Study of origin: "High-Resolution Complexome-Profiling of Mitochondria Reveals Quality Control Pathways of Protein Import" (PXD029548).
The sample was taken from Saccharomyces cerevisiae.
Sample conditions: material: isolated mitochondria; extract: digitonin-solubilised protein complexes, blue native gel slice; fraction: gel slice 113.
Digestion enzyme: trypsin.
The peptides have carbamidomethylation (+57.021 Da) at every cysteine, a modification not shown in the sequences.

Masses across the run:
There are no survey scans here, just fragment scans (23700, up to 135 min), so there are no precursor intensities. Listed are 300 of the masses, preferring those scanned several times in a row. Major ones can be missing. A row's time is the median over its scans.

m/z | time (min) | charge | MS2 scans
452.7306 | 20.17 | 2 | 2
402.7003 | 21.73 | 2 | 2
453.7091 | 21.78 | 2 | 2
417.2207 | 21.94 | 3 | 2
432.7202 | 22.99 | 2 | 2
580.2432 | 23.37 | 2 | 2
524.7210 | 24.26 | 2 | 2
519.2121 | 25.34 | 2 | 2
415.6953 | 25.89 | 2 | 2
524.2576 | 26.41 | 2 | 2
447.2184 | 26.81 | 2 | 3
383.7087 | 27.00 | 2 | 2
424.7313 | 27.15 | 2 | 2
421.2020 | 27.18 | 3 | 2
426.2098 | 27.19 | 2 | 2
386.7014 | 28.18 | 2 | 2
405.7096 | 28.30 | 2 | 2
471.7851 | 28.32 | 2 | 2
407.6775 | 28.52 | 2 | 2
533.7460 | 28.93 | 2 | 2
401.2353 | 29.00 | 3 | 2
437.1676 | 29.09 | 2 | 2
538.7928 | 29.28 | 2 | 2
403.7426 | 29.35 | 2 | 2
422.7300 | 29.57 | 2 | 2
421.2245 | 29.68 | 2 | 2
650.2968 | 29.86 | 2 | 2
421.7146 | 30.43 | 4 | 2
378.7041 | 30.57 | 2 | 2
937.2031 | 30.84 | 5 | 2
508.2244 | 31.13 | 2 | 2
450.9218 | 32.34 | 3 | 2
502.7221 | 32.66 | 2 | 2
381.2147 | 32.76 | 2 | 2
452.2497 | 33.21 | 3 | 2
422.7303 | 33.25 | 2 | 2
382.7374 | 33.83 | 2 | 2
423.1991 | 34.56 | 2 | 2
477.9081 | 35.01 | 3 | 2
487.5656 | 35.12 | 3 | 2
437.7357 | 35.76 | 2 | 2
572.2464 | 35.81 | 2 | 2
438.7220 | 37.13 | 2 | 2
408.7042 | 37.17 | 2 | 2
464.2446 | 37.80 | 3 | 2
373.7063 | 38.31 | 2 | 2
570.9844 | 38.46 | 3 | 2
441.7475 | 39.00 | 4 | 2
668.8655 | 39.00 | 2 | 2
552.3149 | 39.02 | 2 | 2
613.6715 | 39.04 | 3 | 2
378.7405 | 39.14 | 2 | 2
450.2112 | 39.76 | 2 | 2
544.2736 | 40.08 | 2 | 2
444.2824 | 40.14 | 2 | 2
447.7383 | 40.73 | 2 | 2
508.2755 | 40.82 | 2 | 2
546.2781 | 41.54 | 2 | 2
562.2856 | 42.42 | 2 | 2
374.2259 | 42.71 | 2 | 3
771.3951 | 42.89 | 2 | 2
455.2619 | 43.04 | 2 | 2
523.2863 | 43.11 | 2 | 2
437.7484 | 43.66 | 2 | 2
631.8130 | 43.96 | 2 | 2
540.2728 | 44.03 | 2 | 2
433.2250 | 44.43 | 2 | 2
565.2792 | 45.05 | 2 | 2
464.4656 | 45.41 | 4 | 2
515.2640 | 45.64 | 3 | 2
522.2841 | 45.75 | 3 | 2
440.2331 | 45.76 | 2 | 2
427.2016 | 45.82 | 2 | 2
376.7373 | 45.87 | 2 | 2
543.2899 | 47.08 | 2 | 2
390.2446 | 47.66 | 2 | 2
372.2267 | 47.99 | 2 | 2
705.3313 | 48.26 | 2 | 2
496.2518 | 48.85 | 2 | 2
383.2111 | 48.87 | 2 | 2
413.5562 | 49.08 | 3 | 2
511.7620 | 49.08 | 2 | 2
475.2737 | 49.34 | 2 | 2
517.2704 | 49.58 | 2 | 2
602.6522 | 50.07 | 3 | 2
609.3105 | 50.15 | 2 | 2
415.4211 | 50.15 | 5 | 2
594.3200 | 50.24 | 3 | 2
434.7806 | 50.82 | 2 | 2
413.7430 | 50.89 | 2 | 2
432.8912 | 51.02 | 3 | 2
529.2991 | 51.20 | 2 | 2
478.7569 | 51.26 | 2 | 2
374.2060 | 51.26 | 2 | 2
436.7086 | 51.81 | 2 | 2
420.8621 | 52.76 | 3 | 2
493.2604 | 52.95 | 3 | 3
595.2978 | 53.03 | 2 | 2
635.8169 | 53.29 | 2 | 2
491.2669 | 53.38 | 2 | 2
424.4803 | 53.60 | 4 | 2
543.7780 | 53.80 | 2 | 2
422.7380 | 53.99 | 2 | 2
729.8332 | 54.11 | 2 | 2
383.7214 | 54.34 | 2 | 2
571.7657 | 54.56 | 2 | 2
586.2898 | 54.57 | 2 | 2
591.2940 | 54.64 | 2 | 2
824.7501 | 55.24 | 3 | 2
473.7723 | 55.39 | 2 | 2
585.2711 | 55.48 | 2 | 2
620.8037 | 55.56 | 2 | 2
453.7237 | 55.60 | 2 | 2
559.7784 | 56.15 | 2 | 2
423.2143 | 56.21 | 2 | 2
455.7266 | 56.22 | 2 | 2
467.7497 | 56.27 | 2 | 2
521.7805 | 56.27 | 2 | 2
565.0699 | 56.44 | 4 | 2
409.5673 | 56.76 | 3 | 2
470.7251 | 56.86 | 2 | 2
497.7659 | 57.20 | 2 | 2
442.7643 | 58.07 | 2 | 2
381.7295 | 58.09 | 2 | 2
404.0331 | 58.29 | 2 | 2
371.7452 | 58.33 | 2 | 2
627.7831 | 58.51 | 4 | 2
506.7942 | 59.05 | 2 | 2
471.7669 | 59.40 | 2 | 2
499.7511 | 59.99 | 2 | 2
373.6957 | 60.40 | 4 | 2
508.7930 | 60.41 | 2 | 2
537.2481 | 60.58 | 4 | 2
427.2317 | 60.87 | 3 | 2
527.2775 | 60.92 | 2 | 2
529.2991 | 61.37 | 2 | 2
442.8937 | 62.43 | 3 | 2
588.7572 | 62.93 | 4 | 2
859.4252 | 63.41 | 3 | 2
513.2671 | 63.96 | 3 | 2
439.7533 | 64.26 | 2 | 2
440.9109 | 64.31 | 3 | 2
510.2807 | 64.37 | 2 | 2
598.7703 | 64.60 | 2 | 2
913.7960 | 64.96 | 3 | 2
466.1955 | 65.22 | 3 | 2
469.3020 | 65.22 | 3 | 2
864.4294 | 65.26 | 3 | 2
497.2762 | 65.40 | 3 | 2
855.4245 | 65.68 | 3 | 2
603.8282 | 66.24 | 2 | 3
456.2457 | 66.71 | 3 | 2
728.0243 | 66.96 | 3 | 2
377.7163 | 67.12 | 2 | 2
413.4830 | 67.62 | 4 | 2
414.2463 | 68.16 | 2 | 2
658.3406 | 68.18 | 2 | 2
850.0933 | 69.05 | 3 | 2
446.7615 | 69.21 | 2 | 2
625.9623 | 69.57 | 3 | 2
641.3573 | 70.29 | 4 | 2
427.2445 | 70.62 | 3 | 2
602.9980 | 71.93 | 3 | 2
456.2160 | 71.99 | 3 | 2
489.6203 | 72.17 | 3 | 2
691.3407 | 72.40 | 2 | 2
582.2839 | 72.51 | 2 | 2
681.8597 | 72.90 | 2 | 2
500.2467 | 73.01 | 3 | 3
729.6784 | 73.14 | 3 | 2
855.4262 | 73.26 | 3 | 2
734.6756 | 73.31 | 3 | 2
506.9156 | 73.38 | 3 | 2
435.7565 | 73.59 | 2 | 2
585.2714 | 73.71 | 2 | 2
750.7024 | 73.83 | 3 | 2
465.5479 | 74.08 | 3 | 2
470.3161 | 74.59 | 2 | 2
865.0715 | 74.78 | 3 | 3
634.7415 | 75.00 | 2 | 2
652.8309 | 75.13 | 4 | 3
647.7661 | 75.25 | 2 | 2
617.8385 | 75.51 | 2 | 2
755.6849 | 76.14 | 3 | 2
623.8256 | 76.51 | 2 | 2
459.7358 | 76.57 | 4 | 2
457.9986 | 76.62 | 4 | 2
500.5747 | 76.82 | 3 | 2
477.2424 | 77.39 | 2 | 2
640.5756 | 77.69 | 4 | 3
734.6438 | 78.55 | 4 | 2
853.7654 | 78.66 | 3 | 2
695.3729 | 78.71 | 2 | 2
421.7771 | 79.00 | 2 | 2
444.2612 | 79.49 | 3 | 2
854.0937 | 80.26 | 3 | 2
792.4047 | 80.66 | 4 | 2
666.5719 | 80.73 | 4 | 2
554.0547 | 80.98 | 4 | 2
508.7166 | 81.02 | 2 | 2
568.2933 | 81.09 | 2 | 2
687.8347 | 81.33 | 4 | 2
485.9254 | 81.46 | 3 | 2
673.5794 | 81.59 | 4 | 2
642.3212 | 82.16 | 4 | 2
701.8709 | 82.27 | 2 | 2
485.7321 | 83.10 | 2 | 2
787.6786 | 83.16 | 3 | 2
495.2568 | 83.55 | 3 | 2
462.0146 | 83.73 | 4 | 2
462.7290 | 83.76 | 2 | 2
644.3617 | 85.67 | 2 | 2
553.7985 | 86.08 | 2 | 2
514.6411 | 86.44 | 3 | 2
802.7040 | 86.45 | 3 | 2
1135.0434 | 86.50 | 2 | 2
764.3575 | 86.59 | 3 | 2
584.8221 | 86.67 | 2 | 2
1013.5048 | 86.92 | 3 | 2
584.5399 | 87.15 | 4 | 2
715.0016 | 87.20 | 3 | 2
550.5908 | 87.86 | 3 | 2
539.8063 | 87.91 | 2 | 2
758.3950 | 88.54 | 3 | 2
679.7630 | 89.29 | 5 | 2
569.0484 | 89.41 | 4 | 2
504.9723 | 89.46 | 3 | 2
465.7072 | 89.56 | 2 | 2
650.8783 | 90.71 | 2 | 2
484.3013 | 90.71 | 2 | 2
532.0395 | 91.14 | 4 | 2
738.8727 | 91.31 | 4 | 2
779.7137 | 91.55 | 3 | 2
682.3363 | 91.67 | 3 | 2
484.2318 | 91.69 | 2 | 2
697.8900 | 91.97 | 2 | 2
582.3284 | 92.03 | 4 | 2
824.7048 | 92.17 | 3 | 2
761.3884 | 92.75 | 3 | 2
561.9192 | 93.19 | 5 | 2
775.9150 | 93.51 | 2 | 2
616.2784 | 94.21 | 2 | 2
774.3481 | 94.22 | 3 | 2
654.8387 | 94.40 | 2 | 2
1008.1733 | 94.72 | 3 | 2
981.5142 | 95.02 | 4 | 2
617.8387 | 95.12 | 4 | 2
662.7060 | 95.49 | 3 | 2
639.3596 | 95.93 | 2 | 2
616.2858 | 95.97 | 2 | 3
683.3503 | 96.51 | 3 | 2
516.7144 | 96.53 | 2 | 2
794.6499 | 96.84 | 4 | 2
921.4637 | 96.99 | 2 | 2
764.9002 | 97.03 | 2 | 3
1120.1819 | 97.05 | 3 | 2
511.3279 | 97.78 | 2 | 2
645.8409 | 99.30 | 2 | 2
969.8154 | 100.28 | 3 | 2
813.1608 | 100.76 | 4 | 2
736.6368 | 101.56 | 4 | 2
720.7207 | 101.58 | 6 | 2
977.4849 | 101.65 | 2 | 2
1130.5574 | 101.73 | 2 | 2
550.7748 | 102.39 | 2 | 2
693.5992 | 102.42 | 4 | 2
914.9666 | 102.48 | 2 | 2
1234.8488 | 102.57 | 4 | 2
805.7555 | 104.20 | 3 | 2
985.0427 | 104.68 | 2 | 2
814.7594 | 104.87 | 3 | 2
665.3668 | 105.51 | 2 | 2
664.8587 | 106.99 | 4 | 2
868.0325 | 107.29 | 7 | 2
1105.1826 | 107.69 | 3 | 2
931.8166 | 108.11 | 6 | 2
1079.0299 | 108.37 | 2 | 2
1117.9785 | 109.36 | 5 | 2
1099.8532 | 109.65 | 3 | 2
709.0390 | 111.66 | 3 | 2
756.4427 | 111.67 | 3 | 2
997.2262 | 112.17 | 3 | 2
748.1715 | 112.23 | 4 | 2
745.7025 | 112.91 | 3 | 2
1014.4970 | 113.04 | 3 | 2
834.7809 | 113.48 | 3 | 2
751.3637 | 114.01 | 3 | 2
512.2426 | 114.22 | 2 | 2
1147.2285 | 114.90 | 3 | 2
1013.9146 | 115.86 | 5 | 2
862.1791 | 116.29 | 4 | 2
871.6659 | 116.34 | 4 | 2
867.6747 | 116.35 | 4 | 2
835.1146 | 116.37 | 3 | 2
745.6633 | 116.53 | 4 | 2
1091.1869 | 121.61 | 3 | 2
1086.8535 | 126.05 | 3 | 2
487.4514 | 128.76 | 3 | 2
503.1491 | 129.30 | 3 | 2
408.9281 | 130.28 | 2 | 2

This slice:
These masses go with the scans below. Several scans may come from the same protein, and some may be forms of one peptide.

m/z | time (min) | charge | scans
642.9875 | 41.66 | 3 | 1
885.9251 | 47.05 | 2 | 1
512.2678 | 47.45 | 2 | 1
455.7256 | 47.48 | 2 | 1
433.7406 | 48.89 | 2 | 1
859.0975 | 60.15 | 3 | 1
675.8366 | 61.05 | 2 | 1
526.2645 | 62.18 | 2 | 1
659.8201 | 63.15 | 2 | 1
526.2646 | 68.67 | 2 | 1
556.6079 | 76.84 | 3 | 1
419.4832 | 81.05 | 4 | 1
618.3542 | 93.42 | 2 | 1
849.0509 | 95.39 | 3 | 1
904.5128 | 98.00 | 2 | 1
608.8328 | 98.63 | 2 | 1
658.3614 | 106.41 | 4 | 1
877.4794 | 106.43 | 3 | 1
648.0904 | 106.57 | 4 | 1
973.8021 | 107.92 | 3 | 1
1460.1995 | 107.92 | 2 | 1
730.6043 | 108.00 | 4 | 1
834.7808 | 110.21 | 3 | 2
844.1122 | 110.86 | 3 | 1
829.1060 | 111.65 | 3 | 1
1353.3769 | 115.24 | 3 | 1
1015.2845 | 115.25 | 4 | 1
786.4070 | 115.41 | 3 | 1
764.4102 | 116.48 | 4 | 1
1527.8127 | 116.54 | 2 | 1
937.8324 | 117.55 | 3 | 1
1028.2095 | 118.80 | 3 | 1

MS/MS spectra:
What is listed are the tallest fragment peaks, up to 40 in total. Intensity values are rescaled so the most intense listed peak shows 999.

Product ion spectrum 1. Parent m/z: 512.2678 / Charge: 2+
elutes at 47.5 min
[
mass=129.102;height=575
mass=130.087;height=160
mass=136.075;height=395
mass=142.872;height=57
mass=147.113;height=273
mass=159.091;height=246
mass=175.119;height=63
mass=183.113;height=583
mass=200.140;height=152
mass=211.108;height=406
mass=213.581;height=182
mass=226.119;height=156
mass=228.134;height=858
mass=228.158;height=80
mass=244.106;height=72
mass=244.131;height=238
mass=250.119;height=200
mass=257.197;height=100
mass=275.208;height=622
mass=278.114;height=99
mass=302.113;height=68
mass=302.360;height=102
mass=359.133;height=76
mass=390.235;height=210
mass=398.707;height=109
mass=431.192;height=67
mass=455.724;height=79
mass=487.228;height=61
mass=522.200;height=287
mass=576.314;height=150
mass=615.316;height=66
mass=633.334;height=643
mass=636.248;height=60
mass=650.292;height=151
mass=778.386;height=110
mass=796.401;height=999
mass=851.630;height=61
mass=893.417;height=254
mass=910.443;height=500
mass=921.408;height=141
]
Shortlist:
1. LNYGWDKK, probability 0.99
From: Mitochondrial import receptor subunit TOM40 (TOM40, P23644)
Matched peaks: 129.102: y1-H2O | 130.087: y1-NH3 | 136.075: Y immonium | 147.113: y1 | 159.091: W immonium | 200.140: a2 | 211.108: b2-NH3 | 228.134: b2 | 244.131: internal-DK | 250.119: internal-NY-CO | 257.197: y2-H2O | 275.208: y2 | 278.114: internal-NY | 302.113: internal-WD | 359.133: internal-GWD | 390.235: y3 | 398.707: y6^2 | 431.192: b4-NH3 | 455.724: y7^2 | 487.228: internal-GWDK | 522.200: internal-YGWD | 576.314: y4 | 633.334: y5 | 778.386: y6-H2O | 796.401: y6 | 893.417: y7-NH3 | 910.443: y7

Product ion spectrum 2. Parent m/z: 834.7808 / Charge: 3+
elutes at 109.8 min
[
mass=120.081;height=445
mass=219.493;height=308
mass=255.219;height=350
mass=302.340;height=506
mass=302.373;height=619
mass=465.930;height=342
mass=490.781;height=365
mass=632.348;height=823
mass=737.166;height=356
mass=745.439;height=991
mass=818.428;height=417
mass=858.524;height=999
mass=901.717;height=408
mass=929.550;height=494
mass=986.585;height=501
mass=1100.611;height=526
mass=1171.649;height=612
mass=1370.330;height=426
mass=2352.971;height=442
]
Shortlist:
1. KQDWIFSGQLQANGALIASLWR, probability 0.90
From: Mitochondrial import receptor subunit TOM40 (TOM40, P23644)
Matched peaks: 120.081: b2-H2O^2 | 632.348: y5 | 745.439: y6 | 818.428: b6 | 858.524: y7 | 929.550: y8 | 986.585: y9 | 1100.611: y10 | 1171.649: y11

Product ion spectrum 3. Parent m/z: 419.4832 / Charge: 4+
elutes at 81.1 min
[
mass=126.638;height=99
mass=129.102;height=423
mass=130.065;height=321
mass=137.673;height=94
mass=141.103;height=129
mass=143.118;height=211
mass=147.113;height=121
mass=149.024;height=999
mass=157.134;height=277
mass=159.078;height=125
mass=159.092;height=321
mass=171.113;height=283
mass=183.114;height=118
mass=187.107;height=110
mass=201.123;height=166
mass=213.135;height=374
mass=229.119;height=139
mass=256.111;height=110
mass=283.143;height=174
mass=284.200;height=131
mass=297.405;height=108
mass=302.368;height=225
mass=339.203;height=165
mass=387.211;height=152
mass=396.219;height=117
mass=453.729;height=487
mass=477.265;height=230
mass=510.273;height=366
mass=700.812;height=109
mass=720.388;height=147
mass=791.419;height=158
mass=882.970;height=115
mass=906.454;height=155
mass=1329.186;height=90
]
Shortlist:
1. VALWSVLDADKSKDK, probability 0.99
From: D-lactate dehydrogenase [cytochrome] 1, mitochondrial (DLD1, P32891)
Matched peaks: 129.102: y1-H2O | 143.118: a2 | 147.113: y1 | 159.092: W immonium | 171.113: b2 | 187.107: y3-NH3^2 | 201.123: internal-LD-CO | 229.119: internal-LD | 284.200: b3 | 387.211: y7-H2O^2 | 396.219: y7^2 | 453.729: y8^2 | 477.265: y4 | 510.273: y9^2 | 720.388: y6 | 791.419: y7 | 906.454: y8

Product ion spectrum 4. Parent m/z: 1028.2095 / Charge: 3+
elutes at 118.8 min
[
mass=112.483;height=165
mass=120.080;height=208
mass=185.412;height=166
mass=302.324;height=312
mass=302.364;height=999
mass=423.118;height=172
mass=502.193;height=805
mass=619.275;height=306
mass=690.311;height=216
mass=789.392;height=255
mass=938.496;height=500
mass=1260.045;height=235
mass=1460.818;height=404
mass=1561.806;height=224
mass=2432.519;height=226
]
Shortlist:
1. (fo)-GEFTGVAVASFLQSVTPQLALGLETLYSR, probability 0.40
From: Mitochondrial import receptor subunit TOM40 (TOM40, P23644), if the peptide is right
Matched peaks: 120.080: F immonium | 502.193: b5-H2O | 619.275: b6 | 690.311: b7 | 789.392: b8 | 938.496: y8 | 1460.818: y13

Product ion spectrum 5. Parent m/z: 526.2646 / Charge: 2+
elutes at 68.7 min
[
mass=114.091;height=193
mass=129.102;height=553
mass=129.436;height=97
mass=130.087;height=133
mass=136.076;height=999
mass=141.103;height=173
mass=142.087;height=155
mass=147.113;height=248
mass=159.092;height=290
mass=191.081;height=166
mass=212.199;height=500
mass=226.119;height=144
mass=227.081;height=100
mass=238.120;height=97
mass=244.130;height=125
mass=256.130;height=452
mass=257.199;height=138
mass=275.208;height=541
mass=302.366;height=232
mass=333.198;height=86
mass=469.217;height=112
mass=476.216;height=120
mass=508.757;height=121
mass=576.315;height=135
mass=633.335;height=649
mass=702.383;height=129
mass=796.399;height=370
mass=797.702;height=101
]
Compared with scan 1, this peptide measures about 27.99 Da heavier. The peaks in common include that scan's y1, y2, y4, y5 and y6. Shifted by that mass: that scan's b2 to 256.130.
Shortlist:
1. (fo)-LNYGWDKK, probability 0.90
From: Mitochondrial import receptor subunit TOM40 (TOM40, P23644)
Matched peaks: 114.091: a1 | 129.102: y1-H2O | 130.087: y1-NH3 | 136.076: Y immonium | 142.087: b1 | 147.113: y1 | 159.092: W immonium | 238.120: b2-H2O | 244.130: internal-DK | 256.130: b2 | 257.199: y2-H2O | 275.208: y2 | 476.216: b4 | 576.315: y4 | 633.335: y5 | 796.399: y6

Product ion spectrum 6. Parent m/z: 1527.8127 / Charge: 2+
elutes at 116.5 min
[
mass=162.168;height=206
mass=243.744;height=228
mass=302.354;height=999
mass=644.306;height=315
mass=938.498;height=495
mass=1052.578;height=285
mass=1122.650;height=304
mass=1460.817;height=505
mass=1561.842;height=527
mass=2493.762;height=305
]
Shortlist:
1. GEFTGVAVASFLQSVTPQLALGLETLYSR, probability 0.60
From: Mitochondrial import receptor subunit TOM40 (TOM40, P23644), if the peptide is right
Matched peaks: 644.306: b7-H2O | 938.498: y8 | 1460.817: y13 | 1561.842: y14

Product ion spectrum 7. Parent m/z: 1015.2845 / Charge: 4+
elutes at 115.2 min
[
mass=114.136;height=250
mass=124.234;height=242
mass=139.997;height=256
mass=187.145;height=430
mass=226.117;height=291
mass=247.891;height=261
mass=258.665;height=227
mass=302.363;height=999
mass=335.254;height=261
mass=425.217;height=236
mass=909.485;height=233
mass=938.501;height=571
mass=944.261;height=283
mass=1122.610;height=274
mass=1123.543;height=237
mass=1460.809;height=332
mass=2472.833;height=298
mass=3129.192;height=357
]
Shortlist:
1. TLNPSFSEKGEFTGVAVASFLQSVTPQLALGLETLYSR, probability 0.60
From: Mitochondrial import receptor subunit TOM40 (TOM40, P23644), if the peptide is right
Matched peaks: 187.145: a2 | 425.217: y3 | 938.501: y8 | 1122.610: y10 | 1460.809: y13

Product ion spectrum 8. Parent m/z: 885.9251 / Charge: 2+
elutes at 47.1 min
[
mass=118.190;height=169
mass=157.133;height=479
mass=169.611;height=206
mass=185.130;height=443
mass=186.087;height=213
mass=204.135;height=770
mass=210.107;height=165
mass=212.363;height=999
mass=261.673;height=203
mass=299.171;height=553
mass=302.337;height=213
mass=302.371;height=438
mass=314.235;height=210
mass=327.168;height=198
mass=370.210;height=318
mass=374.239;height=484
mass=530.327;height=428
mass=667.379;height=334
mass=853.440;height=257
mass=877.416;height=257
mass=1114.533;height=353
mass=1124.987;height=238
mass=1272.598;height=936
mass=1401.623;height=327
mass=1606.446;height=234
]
Shortlist:
1. ALNAEGTCTGEHGVGIGK, probability 0.99
From: D-lactate dehydrogenase [cytochrome] 1, mitochondrial (DLD1, P32891)
Matched peaks: 157.133: a2 | 185.130: b2 | 186.087: internal-NA | 204.135: y2 | 299.171: b3 | 370.210: b4 | 374.239: y4 | 530.327: y6 | 667.379: y7 | 853.440: y9 | 877.416: prec-NH3^2 | 1114.533: y11 | 1272.598: y13 | 1401.623: y14

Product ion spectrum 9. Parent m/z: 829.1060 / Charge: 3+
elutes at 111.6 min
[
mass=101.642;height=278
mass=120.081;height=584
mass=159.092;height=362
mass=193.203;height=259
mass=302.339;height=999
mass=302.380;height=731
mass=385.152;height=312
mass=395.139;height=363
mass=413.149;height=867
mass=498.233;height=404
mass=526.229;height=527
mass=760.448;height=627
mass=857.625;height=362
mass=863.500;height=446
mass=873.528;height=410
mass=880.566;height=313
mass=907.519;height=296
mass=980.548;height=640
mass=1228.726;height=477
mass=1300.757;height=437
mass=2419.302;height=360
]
Shortlist:
1. (pyro)-QDWIFSGQLQANGALIASLWRK, probability 0.90
From: Mitochondrial import receptor subunit TOM40 (TOM40, P23644)
Matched peaks: 120.081: F immonium | 159.092: W immonium | 385.152: a3 | 395.139: b3-H2O | 413.149: b3 | 526.229: b4 | 760.448: y6 | 863.500: y16^2 | 873.528: y7 | 980.548: y18^2 | 1228.726: y11

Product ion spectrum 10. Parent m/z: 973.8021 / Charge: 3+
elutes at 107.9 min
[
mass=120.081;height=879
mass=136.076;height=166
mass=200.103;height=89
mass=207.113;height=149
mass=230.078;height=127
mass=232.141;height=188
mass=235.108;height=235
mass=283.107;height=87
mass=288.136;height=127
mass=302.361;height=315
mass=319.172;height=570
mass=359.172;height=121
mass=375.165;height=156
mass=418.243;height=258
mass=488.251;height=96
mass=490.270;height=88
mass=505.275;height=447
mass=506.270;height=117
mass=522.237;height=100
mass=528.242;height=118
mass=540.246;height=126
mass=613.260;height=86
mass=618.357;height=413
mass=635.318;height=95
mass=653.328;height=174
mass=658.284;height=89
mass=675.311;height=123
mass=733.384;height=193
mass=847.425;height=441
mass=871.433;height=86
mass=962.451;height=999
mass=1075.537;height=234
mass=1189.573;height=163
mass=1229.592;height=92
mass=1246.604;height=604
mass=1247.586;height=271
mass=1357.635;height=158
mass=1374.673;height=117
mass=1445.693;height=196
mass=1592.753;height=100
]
Shortlist:
1. YAFSALFANDNLFAQGNIDNDLSVSGR, probability 0.99
From: Mitochondrial import receptor subunit TOM40 (TOM40, P23644)
Matched peaks: 120.081: F immonium | 136.076: Y immonium | 200.103: internal-AQ | 207.113: a2 | 230.078: internal-ND | 232.141: y2 | 235.108: b2 | 319.172: y3 | 418.243: y4 | 488.251: y5-NH3 | 505.275: y5 | 522.237: b5-H2O | 540.246: b5 | 618.357: y6 | 635.318: b6-H2O | 653.328: b6 | 733.384: y7 | 847.425: y8 | 871.433: b8 | 962.451: y9 | 1075.537: y10 | 1189.573: y11 | 1246.604: y12 | 1357.635: y13-NH3 | 1374.673: y13 | 1445.693: y14 | 1592.753: y15

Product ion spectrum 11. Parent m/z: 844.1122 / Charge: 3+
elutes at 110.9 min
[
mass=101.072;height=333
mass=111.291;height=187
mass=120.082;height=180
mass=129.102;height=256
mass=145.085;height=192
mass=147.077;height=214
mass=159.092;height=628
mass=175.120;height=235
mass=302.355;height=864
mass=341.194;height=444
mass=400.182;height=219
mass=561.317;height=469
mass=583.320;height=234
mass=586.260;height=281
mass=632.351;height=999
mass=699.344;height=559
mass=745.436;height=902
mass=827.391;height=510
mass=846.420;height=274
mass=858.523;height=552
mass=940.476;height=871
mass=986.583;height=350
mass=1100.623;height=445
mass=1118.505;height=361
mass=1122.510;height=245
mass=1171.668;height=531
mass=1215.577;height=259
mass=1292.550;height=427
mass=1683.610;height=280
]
Against scan 2, this peptide measures about 27.99 Da heavier. The peaks in common include that scan's y5, y6, y7, y9, y10 and y11. Moved by the same mass: scan 2's b6 to 846.420.
Shortlist:
1. (fo)-KQDWIFSGQLQANGALIASLWR, probability 0.75
From: Mitochondrial import receptor subunit TOM40 (TOM40, P23644), if the peptide is right
Matched peaks: 101.072: Q immonium | 120.082: F immonium | 129.102: a1 | 159.092: W immonium | 175.120: y1 | 400.182: b3 | 561.317: y4 | 586.260: b4 | 632.351: y5 | 699.344: b5 | 745.436: y6 | 846.420: b6 | 858.523: y7 | 986.583: y9 | 1100.623: y10 | 1118.505: b9 | 1171.668: y11

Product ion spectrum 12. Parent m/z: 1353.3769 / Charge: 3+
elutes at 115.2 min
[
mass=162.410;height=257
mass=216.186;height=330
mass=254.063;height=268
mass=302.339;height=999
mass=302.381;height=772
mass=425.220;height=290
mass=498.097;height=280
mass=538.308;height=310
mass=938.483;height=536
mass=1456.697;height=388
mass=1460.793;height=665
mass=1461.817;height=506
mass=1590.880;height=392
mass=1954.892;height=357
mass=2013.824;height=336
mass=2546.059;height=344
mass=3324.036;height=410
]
Shortlist:
1. TLNPSFSEKGEFTGVAVASFLQSVTPQLALGLETLYSR, probability 0.60
From: Mitochondrial import receptor subunit TOM40 (TOM40, P23644), if the peptide is right
Matched peaks: 425.220: y3 | 538.308: y4 | 938.483: y8 | 1460.793: y13

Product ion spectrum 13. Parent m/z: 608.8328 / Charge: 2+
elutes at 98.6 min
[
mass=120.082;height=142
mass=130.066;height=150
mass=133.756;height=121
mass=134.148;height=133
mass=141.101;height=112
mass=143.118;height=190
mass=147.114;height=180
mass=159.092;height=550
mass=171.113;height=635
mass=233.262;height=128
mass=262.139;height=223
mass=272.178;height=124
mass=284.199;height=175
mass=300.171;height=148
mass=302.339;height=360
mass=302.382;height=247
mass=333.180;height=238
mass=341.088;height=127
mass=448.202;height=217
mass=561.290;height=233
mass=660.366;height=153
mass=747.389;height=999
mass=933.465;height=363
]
Compared with scan 3, this peptide measures about 458.25 Da lighter. Recurring here: that scan's b2, b3 and y1. Moved by the same mass: that scan's y6 to 262.139 (y2 here), y8 to 448.202 (y4 here).
Shortlist:
1. VALWSVLDADK, probability 0.99
From: D-lactate dehydrogenase [cytochrome] 1, mitochondrial (DLD1, P32891)
Matched peaks: 143.118: a2 | 147.114: y1 | 159.092: W immonium | 171.113: b2 | 262.139: y2 | 272.178: internal-LW-CO | 284.199: b3 | 300.171: internal-LW | 333.180: y3 | 448.202: y4 | 561.290: y5 | 660.366: y6 | 747.389: y7 | 933.465: y8

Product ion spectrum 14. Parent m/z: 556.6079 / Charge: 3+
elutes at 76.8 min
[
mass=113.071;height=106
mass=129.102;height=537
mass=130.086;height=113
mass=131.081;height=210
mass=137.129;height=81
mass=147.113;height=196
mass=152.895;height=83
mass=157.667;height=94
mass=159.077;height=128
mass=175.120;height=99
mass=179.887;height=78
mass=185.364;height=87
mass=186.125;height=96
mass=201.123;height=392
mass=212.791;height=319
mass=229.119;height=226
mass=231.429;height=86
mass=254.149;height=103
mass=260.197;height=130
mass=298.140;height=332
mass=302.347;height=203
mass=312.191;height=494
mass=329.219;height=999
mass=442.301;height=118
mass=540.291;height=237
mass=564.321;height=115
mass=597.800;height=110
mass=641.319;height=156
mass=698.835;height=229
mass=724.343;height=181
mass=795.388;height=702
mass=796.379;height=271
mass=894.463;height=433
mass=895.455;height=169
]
Shortlist:
1. GTLDSN(deam)GKVACFLER, probability 0.98
From: Mitochondrial import receptor subunit TOM40 (TOM40, P23644)
Matched peaks: 131.081: a2 | 159.077: b2 | 175.120: y1 | 254.149: b3-H2O | 540.291: y9^2 | 564.321: y4 | 597.800: y10^2 | 641.319: y11^2 | 698.835: y12^2 | 724.343: y5 | 795.388: y6 | 894.463: y7

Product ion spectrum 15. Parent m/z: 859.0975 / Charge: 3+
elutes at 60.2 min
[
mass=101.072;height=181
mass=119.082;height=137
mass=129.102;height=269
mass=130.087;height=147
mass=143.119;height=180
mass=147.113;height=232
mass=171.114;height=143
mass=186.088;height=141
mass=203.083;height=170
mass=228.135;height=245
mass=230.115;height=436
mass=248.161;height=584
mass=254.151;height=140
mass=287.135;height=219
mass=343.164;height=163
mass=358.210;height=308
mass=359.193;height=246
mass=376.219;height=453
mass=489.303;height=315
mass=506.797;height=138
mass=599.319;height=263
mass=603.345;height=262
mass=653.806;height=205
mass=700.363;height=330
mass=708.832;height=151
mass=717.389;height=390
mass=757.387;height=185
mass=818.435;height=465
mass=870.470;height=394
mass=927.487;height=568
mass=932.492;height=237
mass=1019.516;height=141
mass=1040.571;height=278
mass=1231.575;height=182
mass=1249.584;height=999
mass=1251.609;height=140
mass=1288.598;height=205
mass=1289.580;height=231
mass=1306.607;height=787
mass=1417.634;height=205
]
Shortlist:
1. VVSGGSTQCLSTEVNELPKDLNLD, probability 0.20
2. ASLPIIDDSLSYDLVNKQDEDPK, probability 0.05
Another sequence also explains some of the peaks.
From: Mitochondrial MYO2 receptor-related protein 1 (MMR1, Q06324), if the peptide is right
Matched peaks, taking the likeliest candidate: 101.072: Q immonium | 343.164: y3-H2O | 359.193: y6^2 | 700.363: y6-NH3 | 717.389: y6 | 1288.598: b13-H2O | 1289.580: b13-NH3 | 1306.607: b13

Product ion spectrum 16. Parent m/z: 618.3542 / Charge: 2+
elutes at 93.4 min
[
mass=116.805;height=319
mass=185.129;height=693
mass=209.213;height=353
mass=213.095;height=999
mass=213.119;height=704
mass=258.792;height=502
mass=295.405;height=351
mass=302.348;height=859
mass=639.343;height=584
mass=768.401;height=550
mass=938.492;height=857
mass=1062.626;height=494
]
Shortlist:
1. LALGLETLYSR, probability 0.90
From: Mitochondrial import receptor subunit TOM40 (TOM40, P23644)
Matched peaks: 185.129: b2 | 639.343: y5 | 768.401: y6 | 938.492: y8

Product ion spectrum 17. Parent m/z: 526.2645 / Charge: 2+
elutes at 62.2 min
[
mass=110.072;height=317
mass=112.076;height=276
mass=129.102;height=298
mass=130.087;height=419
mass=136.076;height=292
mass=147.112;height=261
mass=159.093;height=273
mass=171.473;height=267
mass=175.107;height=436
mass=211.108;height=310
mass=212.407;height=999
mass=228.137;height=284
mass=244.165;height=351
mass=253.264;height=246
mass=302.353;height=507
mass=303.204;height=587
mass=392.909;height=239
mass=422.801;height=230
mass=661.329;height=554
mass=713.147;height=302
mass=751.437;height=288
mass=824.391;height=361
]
Compared with scan 1, the neutral mass is about 27.99 Da heavier. The peaks in common include that scan's b2 and y1. Shifted by that mass: that scan's y2 to 303.204, y5 to 661.329, y6 to 824.391.
Shortlist:
1. LNYGWDK(fo)K, probability 0.90
From: Mitochondrial import receptor subunit TOM40 (TOM40, P23644)
Matched peaks: 129.102: y1-H2O | 130.087: y1-NH3 | 136.076: Y immonium | 147.112: y1 | 159.093: W immonium | 211.108: b2-NH3 | 228.137: b2 | 303.204: y2 | 661.329: y5 | 824.391: y6

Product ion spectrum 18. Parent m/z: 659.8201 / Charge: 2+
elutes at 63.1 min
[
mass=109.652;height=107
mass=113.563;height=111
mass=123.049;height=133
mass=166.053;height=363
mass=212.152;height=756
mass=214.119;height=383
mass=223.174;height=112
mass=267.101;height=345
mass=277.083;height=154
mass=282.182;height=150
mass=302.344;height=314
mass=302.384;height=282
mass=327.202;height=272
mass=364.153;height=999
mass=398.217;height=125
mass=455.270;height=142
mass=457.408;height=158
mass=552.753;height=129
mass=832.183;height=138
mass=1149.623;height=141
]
Shortlist:
1. VNLQISDGQPTM(ox), probability 0.99
From: Mitochondrial import receptor subunit TOM40 (TOM40, P23644)
Matched peaks: 166.053: y1 | 214.119: b2 | 267.101: y2 | 327.202: b3 | 364.153: y3

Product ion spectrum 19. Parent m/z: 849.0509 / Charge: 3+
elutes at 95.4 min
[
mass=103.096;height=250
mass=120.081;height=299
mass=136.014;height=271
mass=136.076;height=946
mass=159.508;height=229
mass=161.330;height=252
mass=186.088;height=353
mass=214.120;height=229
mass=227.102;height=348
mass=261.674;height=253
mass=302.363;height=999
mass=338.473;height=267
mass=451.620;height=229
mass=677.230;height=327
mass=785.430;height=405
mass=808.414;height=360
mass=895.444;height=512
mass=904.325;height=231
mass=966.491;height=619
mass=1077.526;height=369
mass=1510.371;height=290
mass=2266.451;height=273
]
Shortlist:
1. GQPTMCQLEQDYQASDFSVNVK, probability 0.60
From: Mitochondrial import receptor subunit TOM40 (TOM40, P23644), if the peptide is right
Matched peaks: 120.081: F immonium | 136.076: Y immonium | 186.088: b2 | 214.120: internal-VN | 808.414: y7 | 895.444: y8 | 966.491: y9 | 1077.526: y10-NH3

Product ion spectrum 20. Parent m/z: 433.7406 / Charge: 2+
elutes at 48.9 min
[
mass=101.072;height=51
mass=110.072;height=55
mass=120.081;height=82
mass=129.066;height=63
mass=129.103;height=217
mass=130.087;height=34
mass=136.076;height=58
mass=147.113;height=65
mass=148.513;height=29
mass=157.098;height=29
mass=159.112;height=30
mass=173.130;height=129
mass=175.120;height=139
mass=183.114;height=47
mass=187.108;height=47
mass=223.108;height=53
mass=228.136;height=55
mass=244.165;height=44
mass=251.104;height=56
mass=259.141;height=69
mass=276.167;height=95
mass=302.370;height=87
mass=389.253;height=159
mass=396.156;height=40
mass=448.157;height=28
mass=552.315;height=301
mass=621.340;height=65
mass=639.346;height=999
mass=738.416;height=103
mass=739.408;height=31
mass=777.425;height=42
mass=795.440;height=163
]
Shortlist:
1. AGVSYLTR, probability 0.99
From: Mitochondrial import receptor subunit TOM40 (TOM40, P23644)
Matched peaks: 101.072: a2 | 129.066: b2 | 129.103: internal-GV-CO | 136.076: Y immonium | 157.098: internal-GV | 159.112: internal-VS-CO | 175.120: y1 | 187.108: internal-VS | 223.108: internal-SY-CO | 228.136: b3 | 251.104: internal-SY | 259.141: y2-NH3 | 276.167: y2 | 389.253: y3 | 552.315: y4 | 621.340: y5-H2O | 639.346: y5 | 738.416: y6 | 777.425: y7-H2O | 795.440: y7

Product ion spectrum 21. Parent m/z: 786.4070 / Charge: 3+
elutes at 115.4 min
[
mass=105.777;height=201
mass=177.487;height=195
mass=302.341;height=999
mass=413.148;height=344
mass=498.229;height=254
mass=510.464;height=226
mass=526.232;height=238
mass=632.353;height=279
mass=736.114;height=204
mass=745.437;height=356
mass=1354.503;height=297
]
Against scan 9, the neutral mass is about 128.10 Da lighter. Recurring here: that scan's b3 and b4. Shifted by that mass: scan 9's y6 to 632.353 (y5 here), y7 to 745.437 (y6 here).
Shortlist:
1. (pyro)-QDWIFSGQLQANGALIASLWR, probability 0.60
From: Mitochondrial import receptor subunit TOM40 (TOM40, P23644), if the peptide is right
Matched peaks: 413.148: b3 | 526.232: b4 | 632.353: y5 | 745.437: y6

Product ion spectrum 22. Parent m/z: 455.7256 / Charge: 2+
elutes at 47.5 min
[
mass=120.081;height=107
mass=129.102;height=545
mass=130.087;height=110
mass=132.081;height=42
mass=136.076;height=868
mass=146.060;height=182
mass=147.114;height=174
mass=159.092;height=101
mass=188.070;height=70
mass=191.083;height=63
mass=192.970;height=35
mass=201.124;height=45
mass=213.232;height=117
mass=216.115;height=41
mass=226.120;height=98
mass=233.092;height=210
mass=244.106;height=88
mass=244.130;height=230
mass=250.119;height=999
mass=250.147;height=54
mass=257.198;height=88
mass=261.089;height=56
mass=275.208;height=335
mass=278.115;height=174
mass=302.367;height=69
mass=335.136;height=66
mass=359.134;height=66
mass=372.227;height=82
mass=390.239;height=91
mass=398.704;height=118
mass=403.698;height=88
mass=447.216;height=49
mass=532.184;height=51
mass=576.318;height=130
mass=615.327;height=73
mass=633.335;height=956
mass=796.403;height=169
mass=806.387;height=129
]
Against scan 1, the neutral mass is about 113.08 Da lighter. The peaks in common include that scan's y1, y2, y3, y4, y5, y6 and y6^2.
Shortlist:
1. NYGWDKK, probability 0.99
From: Mitochondrial import receptor subunit TOM40 (TOM40, P23644)
Matched peaks: 129.102: y1-H2O | 130.087: y1-NH3 | 136.076: Y immonium | 147.114: y1 | 159.092: W immonium | 244.130: internal-DK | 250.119: a2 | 257.198: y2-H2O | 261.089: b2-NH3 | 275.208: y2 | 278.115: b2 | 335.136: b3 | 359.134: internal-GWD | 372.227: y3-H2O | 390.239: y3 | 398.704: y6^2 | 447.216: prec-NH3^2 | 576.318: y4 | 615.327: y5-H2O | 633.335: y5 | 796.403: y6

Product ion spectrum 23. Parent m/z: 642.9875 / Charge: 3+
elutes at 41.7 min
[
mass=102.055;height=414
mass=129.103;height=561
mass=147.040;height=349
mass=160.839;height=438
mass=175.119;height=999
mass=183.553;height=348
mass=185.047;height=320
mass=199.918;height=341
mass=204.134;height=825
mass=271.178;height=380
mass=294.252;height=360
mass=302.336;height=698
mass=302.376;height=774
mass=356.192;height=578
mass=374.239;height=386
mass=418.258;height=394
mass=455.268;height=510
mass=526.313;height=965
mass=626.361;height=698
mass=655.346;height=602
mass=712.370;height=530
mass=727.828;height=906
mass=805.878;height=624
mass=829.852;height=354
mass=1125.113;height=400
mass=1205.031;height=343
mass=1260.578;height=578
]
Against scan 8, this peptide measures about 156.11 Da heavier. Recurring here: scan 8's y2 and y4. Moved by the same mass: that scan's b3 to 455.268 (b4 here), b4 to 526.313 (b5 here).
Shortlist:
1. RALNAEGTCTGEHGVGIGK, probability 0.99
From: D-lactate dehydrogenase [cytochrome] 1, mitochondrial (DLD1, P32891)
Matched peaks: 102.055: E immonium | 129.103: y1-H2O | 204.134: y2 | 374.239: y4 | 455.268: b4 | 526.313: b5 | 655.346: b6 | 712.370: b7 | 727.828: b14^2 | 805.878: b16^2 | 1260.578: b12

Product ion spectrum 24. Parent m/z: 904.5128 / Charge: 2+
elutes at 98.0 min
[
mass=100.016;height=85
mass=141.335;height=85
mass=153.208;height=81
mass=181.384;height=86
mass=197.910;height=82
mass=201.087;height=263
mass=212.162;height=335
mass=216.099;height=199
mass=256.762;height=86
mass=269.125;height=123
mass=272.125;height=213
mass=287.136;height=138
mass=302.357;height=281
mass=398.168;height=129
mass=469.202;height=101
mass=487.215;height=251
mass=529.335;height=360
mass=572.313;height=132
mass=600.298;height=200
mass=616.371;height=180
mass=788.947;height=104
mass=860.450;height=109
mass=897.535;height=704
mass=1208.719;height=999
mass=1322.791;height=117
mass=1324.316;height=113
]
Shortlist:
1. AEASQIPTIPALSPLTAK, probability 0.90
From: Mitochondrial import receptor subunit TOM40 (TOM40, P23644)
Matched peaks: 201.087: b2 | 216.099: internal-SQ | 269.125: internal-ASQ-H2O | 272.125: b3 | 287.136: internal-ASQ | 469.202: b5-H2O | 487.215: b5 | 529.335: y5 | 600.298: b6 | 616.371: y6 | 897.535: y9 | 1208.719: y12

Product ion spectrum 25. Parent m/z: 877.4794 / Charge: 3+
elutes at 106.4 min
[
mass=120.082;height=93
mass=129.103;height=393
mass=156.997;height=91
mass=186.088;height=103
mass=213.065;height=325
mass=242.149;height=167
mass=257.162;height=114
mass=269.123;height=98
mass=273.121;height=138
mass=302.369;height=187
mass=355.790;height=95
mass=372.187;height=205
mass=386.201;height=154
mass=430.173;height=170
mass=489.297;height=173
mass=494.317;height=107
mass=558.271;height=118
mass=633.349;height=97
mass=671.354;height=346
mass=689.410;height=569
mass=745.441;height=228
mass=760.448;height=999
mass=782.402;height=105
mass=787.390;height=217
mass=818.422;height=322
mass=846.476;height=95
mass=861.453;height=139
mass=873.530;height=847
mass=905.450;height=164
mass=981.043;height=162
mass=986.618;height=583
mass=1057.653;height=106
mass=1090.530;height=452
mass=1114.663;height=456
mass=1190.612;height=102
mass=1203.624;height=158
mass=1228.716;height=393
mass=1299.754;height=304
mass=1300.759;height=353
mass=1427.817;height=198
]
Relative to scan 2, the neutral mass is about 128.10 Da heavier. The peaks in common include scan 2's b6. Shifted by that mass: scan 2's y5 to 760.448 (y6 here), y6 to 873.530 (y7 here), y7 to 986.618 (y8 here), y8 to 1057.653 (y9 here), y9 to 1114.663 (y10 here).
Shortlist:
1. KQDWIFSGQLQANGALIASLWRK, probability 0.99
From: Mitochondrial import receptor subunit TOM40 (TOM40, P23644)
Matched peaks: 120.082: F immonium | 129.103: y1-H2O | 186.088: internal-GQ | 242.149: internal-QL | 257.162: b2 | 273.121: internal-SGQ | 372.187: b3 | 386.201: internal-SGQL | 430.173: internal-QDW | 489.297: y3 | 558.271: b4 | 671.354: b5 | 689.410: y5 | 760.448: y6 | 787.390: b14^2 | 818.422: b6 | 873.530: y7 | 905.450: b7 | 986.618: y8 | 1057.653: y9 | 1090.530: b9 | 1114.663: y10 | 1203.624: b10 | 1228.716: y11 | 1299.754: y12 | 1300.759: y12 M+1 | 1427.817: y13

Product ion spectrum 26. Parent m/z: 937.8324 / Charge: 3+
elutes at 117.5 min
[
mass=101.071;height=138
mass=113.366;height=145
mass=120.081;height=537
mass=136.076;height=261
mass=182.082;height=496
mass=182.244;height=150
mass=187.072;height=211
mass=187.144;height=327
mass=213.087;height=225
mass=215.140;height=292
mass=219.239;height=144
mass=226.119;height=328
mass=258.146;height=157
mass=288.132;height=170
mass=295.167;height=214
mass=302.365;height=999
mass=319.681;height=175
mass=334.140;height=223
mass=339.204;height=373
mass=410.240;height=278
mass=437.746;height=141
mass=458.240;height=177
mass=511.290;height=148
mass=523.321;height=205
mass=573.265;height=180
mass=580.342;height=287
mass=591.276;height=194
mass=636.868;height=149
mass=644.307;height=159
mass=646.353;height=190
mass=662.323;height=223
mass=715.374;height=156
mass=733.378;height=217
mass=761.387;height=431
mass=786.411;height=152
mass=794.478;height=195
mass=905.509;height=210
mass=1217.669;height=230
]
Shortlist:
1. GEFTGVAVASFLQSVTPQLALGLETLY, probability 0.90
From: Mitochondrial import receptor subunit TOM40 (TOM40, P23644)
Matched peaks: 101.071: Q immonium | 120.081: F immonium | 136.076: Y immonium | 182.082: y1 | 187.072: b2 | 258.146: internal-TGV | 295.167: y2 | 334.140: b3 | 339.204: internal-PQL | 410.240: internal-PQLA | 573.265: b6-H2O | 591.276: b6 | 644.307: b7-H2O | 662.323: b7 | 761.387: b8 | 1217.669: y11

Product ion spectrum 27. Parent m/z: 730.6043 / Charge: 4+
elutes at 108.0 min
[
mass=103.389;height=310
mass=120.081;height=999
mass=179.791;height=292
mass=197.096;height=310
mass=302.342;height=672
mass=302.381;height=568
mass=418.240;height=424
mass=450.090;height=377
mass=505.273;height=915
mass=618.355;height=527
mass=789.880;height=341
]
Same neutral mass as scan 10, at another charge and at about the same time. Shared peaks include that scan's y4, y5 and y6.
Shortlist:
1. YAFSALFANDNLFAQGNIDNDLSVSGR, probability 0.60
From: Mitochondrial import receptor subunit TOM40 (TOM40, P23644), if the peptide is right
Matched peaks: 120.081: F immonium | 418.240: y4 | 505.273: y5 | 618.355: y6

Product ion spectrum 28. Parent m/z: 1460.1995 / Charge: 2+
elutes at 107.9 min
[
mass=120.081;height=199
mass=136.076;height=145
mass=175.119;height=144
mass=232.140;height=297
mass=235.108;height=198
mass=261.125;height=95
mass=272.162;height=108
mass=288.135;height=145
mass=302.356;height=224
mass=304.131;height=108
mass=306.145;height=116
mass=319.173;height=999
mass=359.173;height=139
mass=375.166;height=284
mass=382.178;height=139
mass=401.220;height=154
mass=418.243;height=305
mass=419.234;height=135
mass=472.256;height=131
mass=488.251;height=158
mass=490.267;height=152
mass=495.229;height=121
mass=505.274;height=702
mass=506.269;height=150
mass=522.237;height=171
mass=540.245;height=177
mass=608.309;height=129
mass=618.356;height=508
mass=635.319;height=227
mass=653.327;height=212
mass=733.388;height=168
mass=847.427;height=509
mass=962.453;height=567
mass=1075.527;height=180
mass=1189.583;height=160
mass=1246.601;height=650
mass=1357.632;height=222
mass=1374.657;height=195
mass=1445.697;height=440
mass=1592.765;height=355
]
The same neutral mass as scan 10, in a different charge state and at about the same time. Shared peaks include that scan's y7, y8, y9, y11, y12, y13, y14 and y15.
Shortlist:
1. YAFSALFANDNLFAQGNIDNDLSVSGR, probability 0.99
From: Mitochondrial import receptor subunit TOM40 (TOM40, P23644)
Matched peaks: 120.081: F immonium | 136.076: Y immonium | 175.119: y1 | 232.140: y2 | 235.108: b2 | 272.162: internal-SAL | 288.135: internal-AFS-H2O | 306.145: internal-AFS | 319.173: y3 | 382.178: b3 | 418.243: y4 | 488.251: y5-NH3 | 505.274: y5 | 522.237: b5-H2O | 540.245: b5 | 618.356: y6 | 635.319: b6-H2O | 653.327: b6 | 733.388: y7 | 847.427: y8 | 962.453: y9 | 1189.583: y11 | 1246.601: y12 | 1357.632: y13-NH3 | 1374.657: y13 | 1445.697: y14 | 1592.765: y15

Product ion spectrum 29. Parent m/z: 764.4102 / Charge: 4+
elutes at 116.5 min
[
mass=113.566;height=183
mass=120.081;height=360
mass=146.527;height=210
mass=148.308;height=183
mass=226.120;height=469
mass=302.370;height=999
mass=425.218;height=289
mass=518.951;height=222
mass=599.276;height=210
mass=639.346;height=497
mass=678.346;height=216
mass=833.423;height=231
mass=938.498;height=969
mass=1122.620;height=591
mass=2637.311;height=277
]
Shortlist:
1. GEFTGVAVASFLQSVTPQLALGLETLYSR, probability 0.60
From: Mitochondrial import receptor subunit TOM40 (TOM40, P23644), if the peptide is right
Matched peaks: 120.081: F immonium | 226.120: internal-PQ | 425.218: y3 | 639.346: y5 | 938.498: y8 | 1122.620: y10

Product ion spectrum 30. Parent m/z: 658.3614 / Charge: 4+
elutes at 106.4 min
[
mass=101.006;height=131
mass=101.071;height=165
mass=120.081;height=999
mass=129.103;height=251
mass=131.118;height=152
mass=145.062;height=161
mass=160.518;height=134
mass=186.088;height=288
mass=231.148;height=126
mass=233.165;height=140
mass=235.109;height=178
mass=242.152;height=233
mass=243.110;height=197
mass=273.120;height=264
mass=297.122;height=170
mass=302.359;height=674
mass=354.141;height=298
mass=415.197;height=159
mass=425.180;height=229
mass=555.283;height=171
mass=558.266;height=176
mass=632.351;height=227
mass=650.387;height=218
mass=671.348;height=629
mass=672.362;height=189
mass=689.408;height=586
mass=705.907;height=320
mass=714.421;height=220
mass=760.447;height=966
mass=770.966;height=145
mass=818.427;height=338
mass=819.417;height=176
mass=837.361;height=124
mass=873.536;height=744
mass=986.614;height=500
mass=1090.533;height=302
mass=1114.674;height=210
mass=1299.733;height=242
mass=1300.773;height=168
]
The same neutral mass as scan 25, in a different charge state and at about the same time. Recurring here: that scan's b6, b9, y5, y6, y7, y8, y10 and y12.
Shortlist:
1. KQDWIFSGQLQANGALIASLWRK, probability 0.99
From: Mitochondrial import receptor subunit TOM40 (TOM40, P23644)
Matched peaks: 101.071: Q immonium | 120.081: F immonium | 129.103: y1-H2O | 145.062: internal-SG | 186.088: internal-GQ | 235.109: internal-FS | 242.152: internal-QL | 243.110: internal-ANG | 273.120: internal-SGQ | 415.197: internal-DWI | 558.266: b4 | 650.387: y12^2 | 671.348: b5 | 689.408: y5 | 705.907: y13-NH3^2 | 714.421: y13^2 | 760.447: y6 | 770.966: y14^2 | 818.427: b6 | 873.536: y7 | 986.614: y8 | 1090.533: b9 | 1114.674: y10 | 1299.733: y12

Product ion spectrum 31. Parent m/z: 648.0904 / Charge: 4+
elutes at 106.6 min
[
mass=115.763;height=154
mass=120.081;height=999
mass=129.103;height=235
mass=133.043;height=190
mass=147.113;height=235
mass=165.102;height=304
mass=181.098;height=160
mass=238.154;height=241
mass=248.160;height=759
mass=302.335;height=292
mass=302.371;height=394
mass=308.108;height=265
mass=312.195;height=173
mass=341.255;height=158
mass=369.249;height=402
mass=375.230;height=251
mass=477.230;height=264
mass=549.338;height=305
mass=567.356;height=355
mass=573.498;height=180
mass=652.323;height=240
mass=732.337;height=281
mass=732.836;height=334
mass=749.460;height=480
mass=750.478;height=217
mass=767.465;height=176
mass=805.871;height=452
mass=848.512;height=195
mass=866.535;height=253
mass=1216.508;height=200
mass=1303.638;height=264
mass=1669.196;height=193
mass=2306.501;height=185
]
Shortlist:
1. (fo)-KVLPTLSVLFCGEIDHFKNDTK, probability 0.40
From: Mitochondrial import receptor subunit TOM40 (TOM40, P23644), if the peptide is right
Matched peaks: 120.081: F immonium | 129.103: a1 | 133.043: C(cam) immonium | 147.113: y1 | 238.154: b2-H2O | 248.160: y2 | 308.108: internal-FC | 312.195: internal-LPT | 341.255: a3 | 369.249: b3 | 375.230: b7-H2O^2 | 477.230: y4 | 549.338: b5-H2O | 567.356: b5 | 652.323: y11^2 | 732.337: y12^2 | 732.836: y12^2 M+1 | 749.460: b7-H2O | 767.465: b7 | 805.871: y13^2 | 848.512: b8-H2O | 866.535: b8 | 1303.638: y11

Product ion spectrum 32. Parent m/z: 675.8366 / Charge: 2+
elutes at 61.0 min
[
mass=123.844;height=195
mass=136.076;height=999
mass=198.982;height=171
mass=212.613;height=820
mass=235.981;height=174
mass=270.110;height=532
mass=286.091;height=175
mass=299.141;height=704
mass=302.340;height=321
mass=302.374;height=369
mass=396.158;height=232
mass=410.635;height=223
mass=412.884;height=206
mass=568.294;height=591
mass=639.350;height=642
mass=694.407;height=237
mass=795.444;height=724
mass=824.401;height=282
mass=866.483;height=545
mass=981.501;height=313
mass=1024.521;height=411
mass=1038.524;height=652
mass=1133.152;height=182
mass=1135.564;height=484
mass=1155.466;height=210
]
Shortlist:
1. GSAPGDAGVSYLTR, probability 0.90
From: Mitochondrial import receptor subunit TOM40 (TOM40, P23644)
Matched peaks: 136.076: Y immonium | 270.110: internal-PGD | 568.294: y11^2 | 639.350: y5 | 795.444: y7 | 866.483: y8 | 981.501: y9 | 1038.524: y10 | 1135.564: y11

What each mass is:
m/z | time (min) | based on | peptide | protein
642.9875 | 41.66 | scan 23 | RALNAEGTCTGEHGVGIGK | DLD1
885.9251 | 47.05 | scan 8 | ALNAEGTCTGEHGVGIGK | DLD1
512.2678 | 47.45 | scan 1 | LNYGWDKK | TOM40
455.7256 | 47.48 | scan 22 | NYGWDKK | TOM40
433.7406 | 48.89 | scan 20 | AGVSYLTR | TOM40
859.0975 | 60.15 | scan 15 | VVSGGSTQCLSTEVNELPKDLNLD (only a guess) | MMR1, if the peptide is right
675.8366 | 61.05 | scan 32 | GSAPGDAGVSYLTR | TOM40
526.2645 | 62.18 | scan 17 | LNYGWDK(fo)K | TOM40
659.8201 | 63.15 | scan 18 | VNLQISDGQPTM(ox) | TOM40
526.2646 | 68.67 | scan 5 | (fo)-LNYGWDKK | TOM40
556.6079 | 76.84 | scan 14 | GTLDSN(deam)GKVACFLER | TOM40
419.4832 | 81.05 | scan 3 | VALWSVLDADKSKDK | DLD1
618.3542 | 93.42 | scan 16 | LALGLETLYSR | TOM40
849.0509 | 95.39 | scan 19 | GQPTMCQLEQDYQASDFSVNVK (uncertain) | TOM40, if the peptide is right
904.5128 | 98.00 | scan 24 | AEASQIPTIPALSPLTAK | TOM40
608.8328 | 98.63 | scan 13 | VALWSVLDADK | DLD1
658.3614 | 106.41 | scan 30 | KQDWIFSGQLQANGALIASLWRK | TOM40
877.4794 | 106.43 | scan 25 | KQDWIFSGQLQANGALIASLWRK | TOM40
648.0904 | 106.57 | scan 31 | (fo)-KVLPTLSVLFCGEIDHFKNDTK (only a guess) | TOM40, if the peptide is right
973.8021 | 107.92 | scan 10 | YAFSALFANDNLFAQGNIDNDLSVSGR | TOM40
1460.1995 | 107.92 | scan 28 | YAFSALFANDNLFAQGNIDNDLSVSGR | TOM40
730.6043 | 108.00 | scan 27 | YAFSALFANDNLFAQGNIDNDLSVSGR (uncertain) | TOM40, if the peptide is right
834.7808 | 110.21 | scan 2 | KQDWIFSGQLQANGALIASLWR | TOM40
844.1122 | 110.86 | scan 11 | (fo)-KQDWIFSGQLQANGALIASLWR (uncertain) | TOM40, if the peptide is right
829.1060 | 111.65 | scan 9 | (pyro)-QDWIFSGQLQANGALIASLWRK | TOM40
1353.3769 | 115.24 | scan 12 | TLNPSFSEKGEFTGVAVASFLQSVTPQLALGLETLYSR (uncertain) | TOM40, if the peptide is right
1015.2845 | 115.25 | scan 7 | TLNPSFSEKGEFTGVAVASFLQSVTPQLALGLETLYSR (uncertain) | TOM40, if the peptide is right
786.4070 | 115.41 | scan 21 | (pyro)-QDWIFSGQLQANGALIASLWR (uncertain) | TOM40, if the peptide is right
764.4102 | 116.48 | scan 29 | GEFTGVAVASFLQSVTPQLALGLETLYSR (uncertain) | TOM40, if the peptide is right
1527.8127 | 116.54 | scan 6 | GEFTGVAVASFLQSVTPQLALGLETLYSR (uncertain) | TOM40, if the peptide is right
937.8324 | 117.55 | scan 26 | GEFTGVAVASFLQSVTPQLALGLETLY | TOM40
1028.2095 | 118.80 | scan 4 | (fo)-GEFTGVAVASFLQSVTPQLALGLETLYSR (only a guess) | TOM40, if the peptide is right

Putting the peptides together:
- Scans 1, 2, 5, 9, 10, 14, 16, 17, 18, 20, 22, 24, 25, 26, 28, 30 and 32: 13 peptides of Mitochondrial import receptor subunit TOM40 (TOM40, P23644). These scans cover residues 8-25, 114-148, 153-164, 191-219, 222-235, 240-262 and 316-330 of its 387 residues. Scans 4, 6, 7, 11, 12, 19, 21, 27, 29 and 31 may belong here too.
- Scans 3, 8, 13 and 23: 4 peptides of D-lactate dehydrogenase [cytochrome] 1, mitochondrial (DLD1, P32891). These scans cover residues 438-452 and 522-540 of its 587 residues.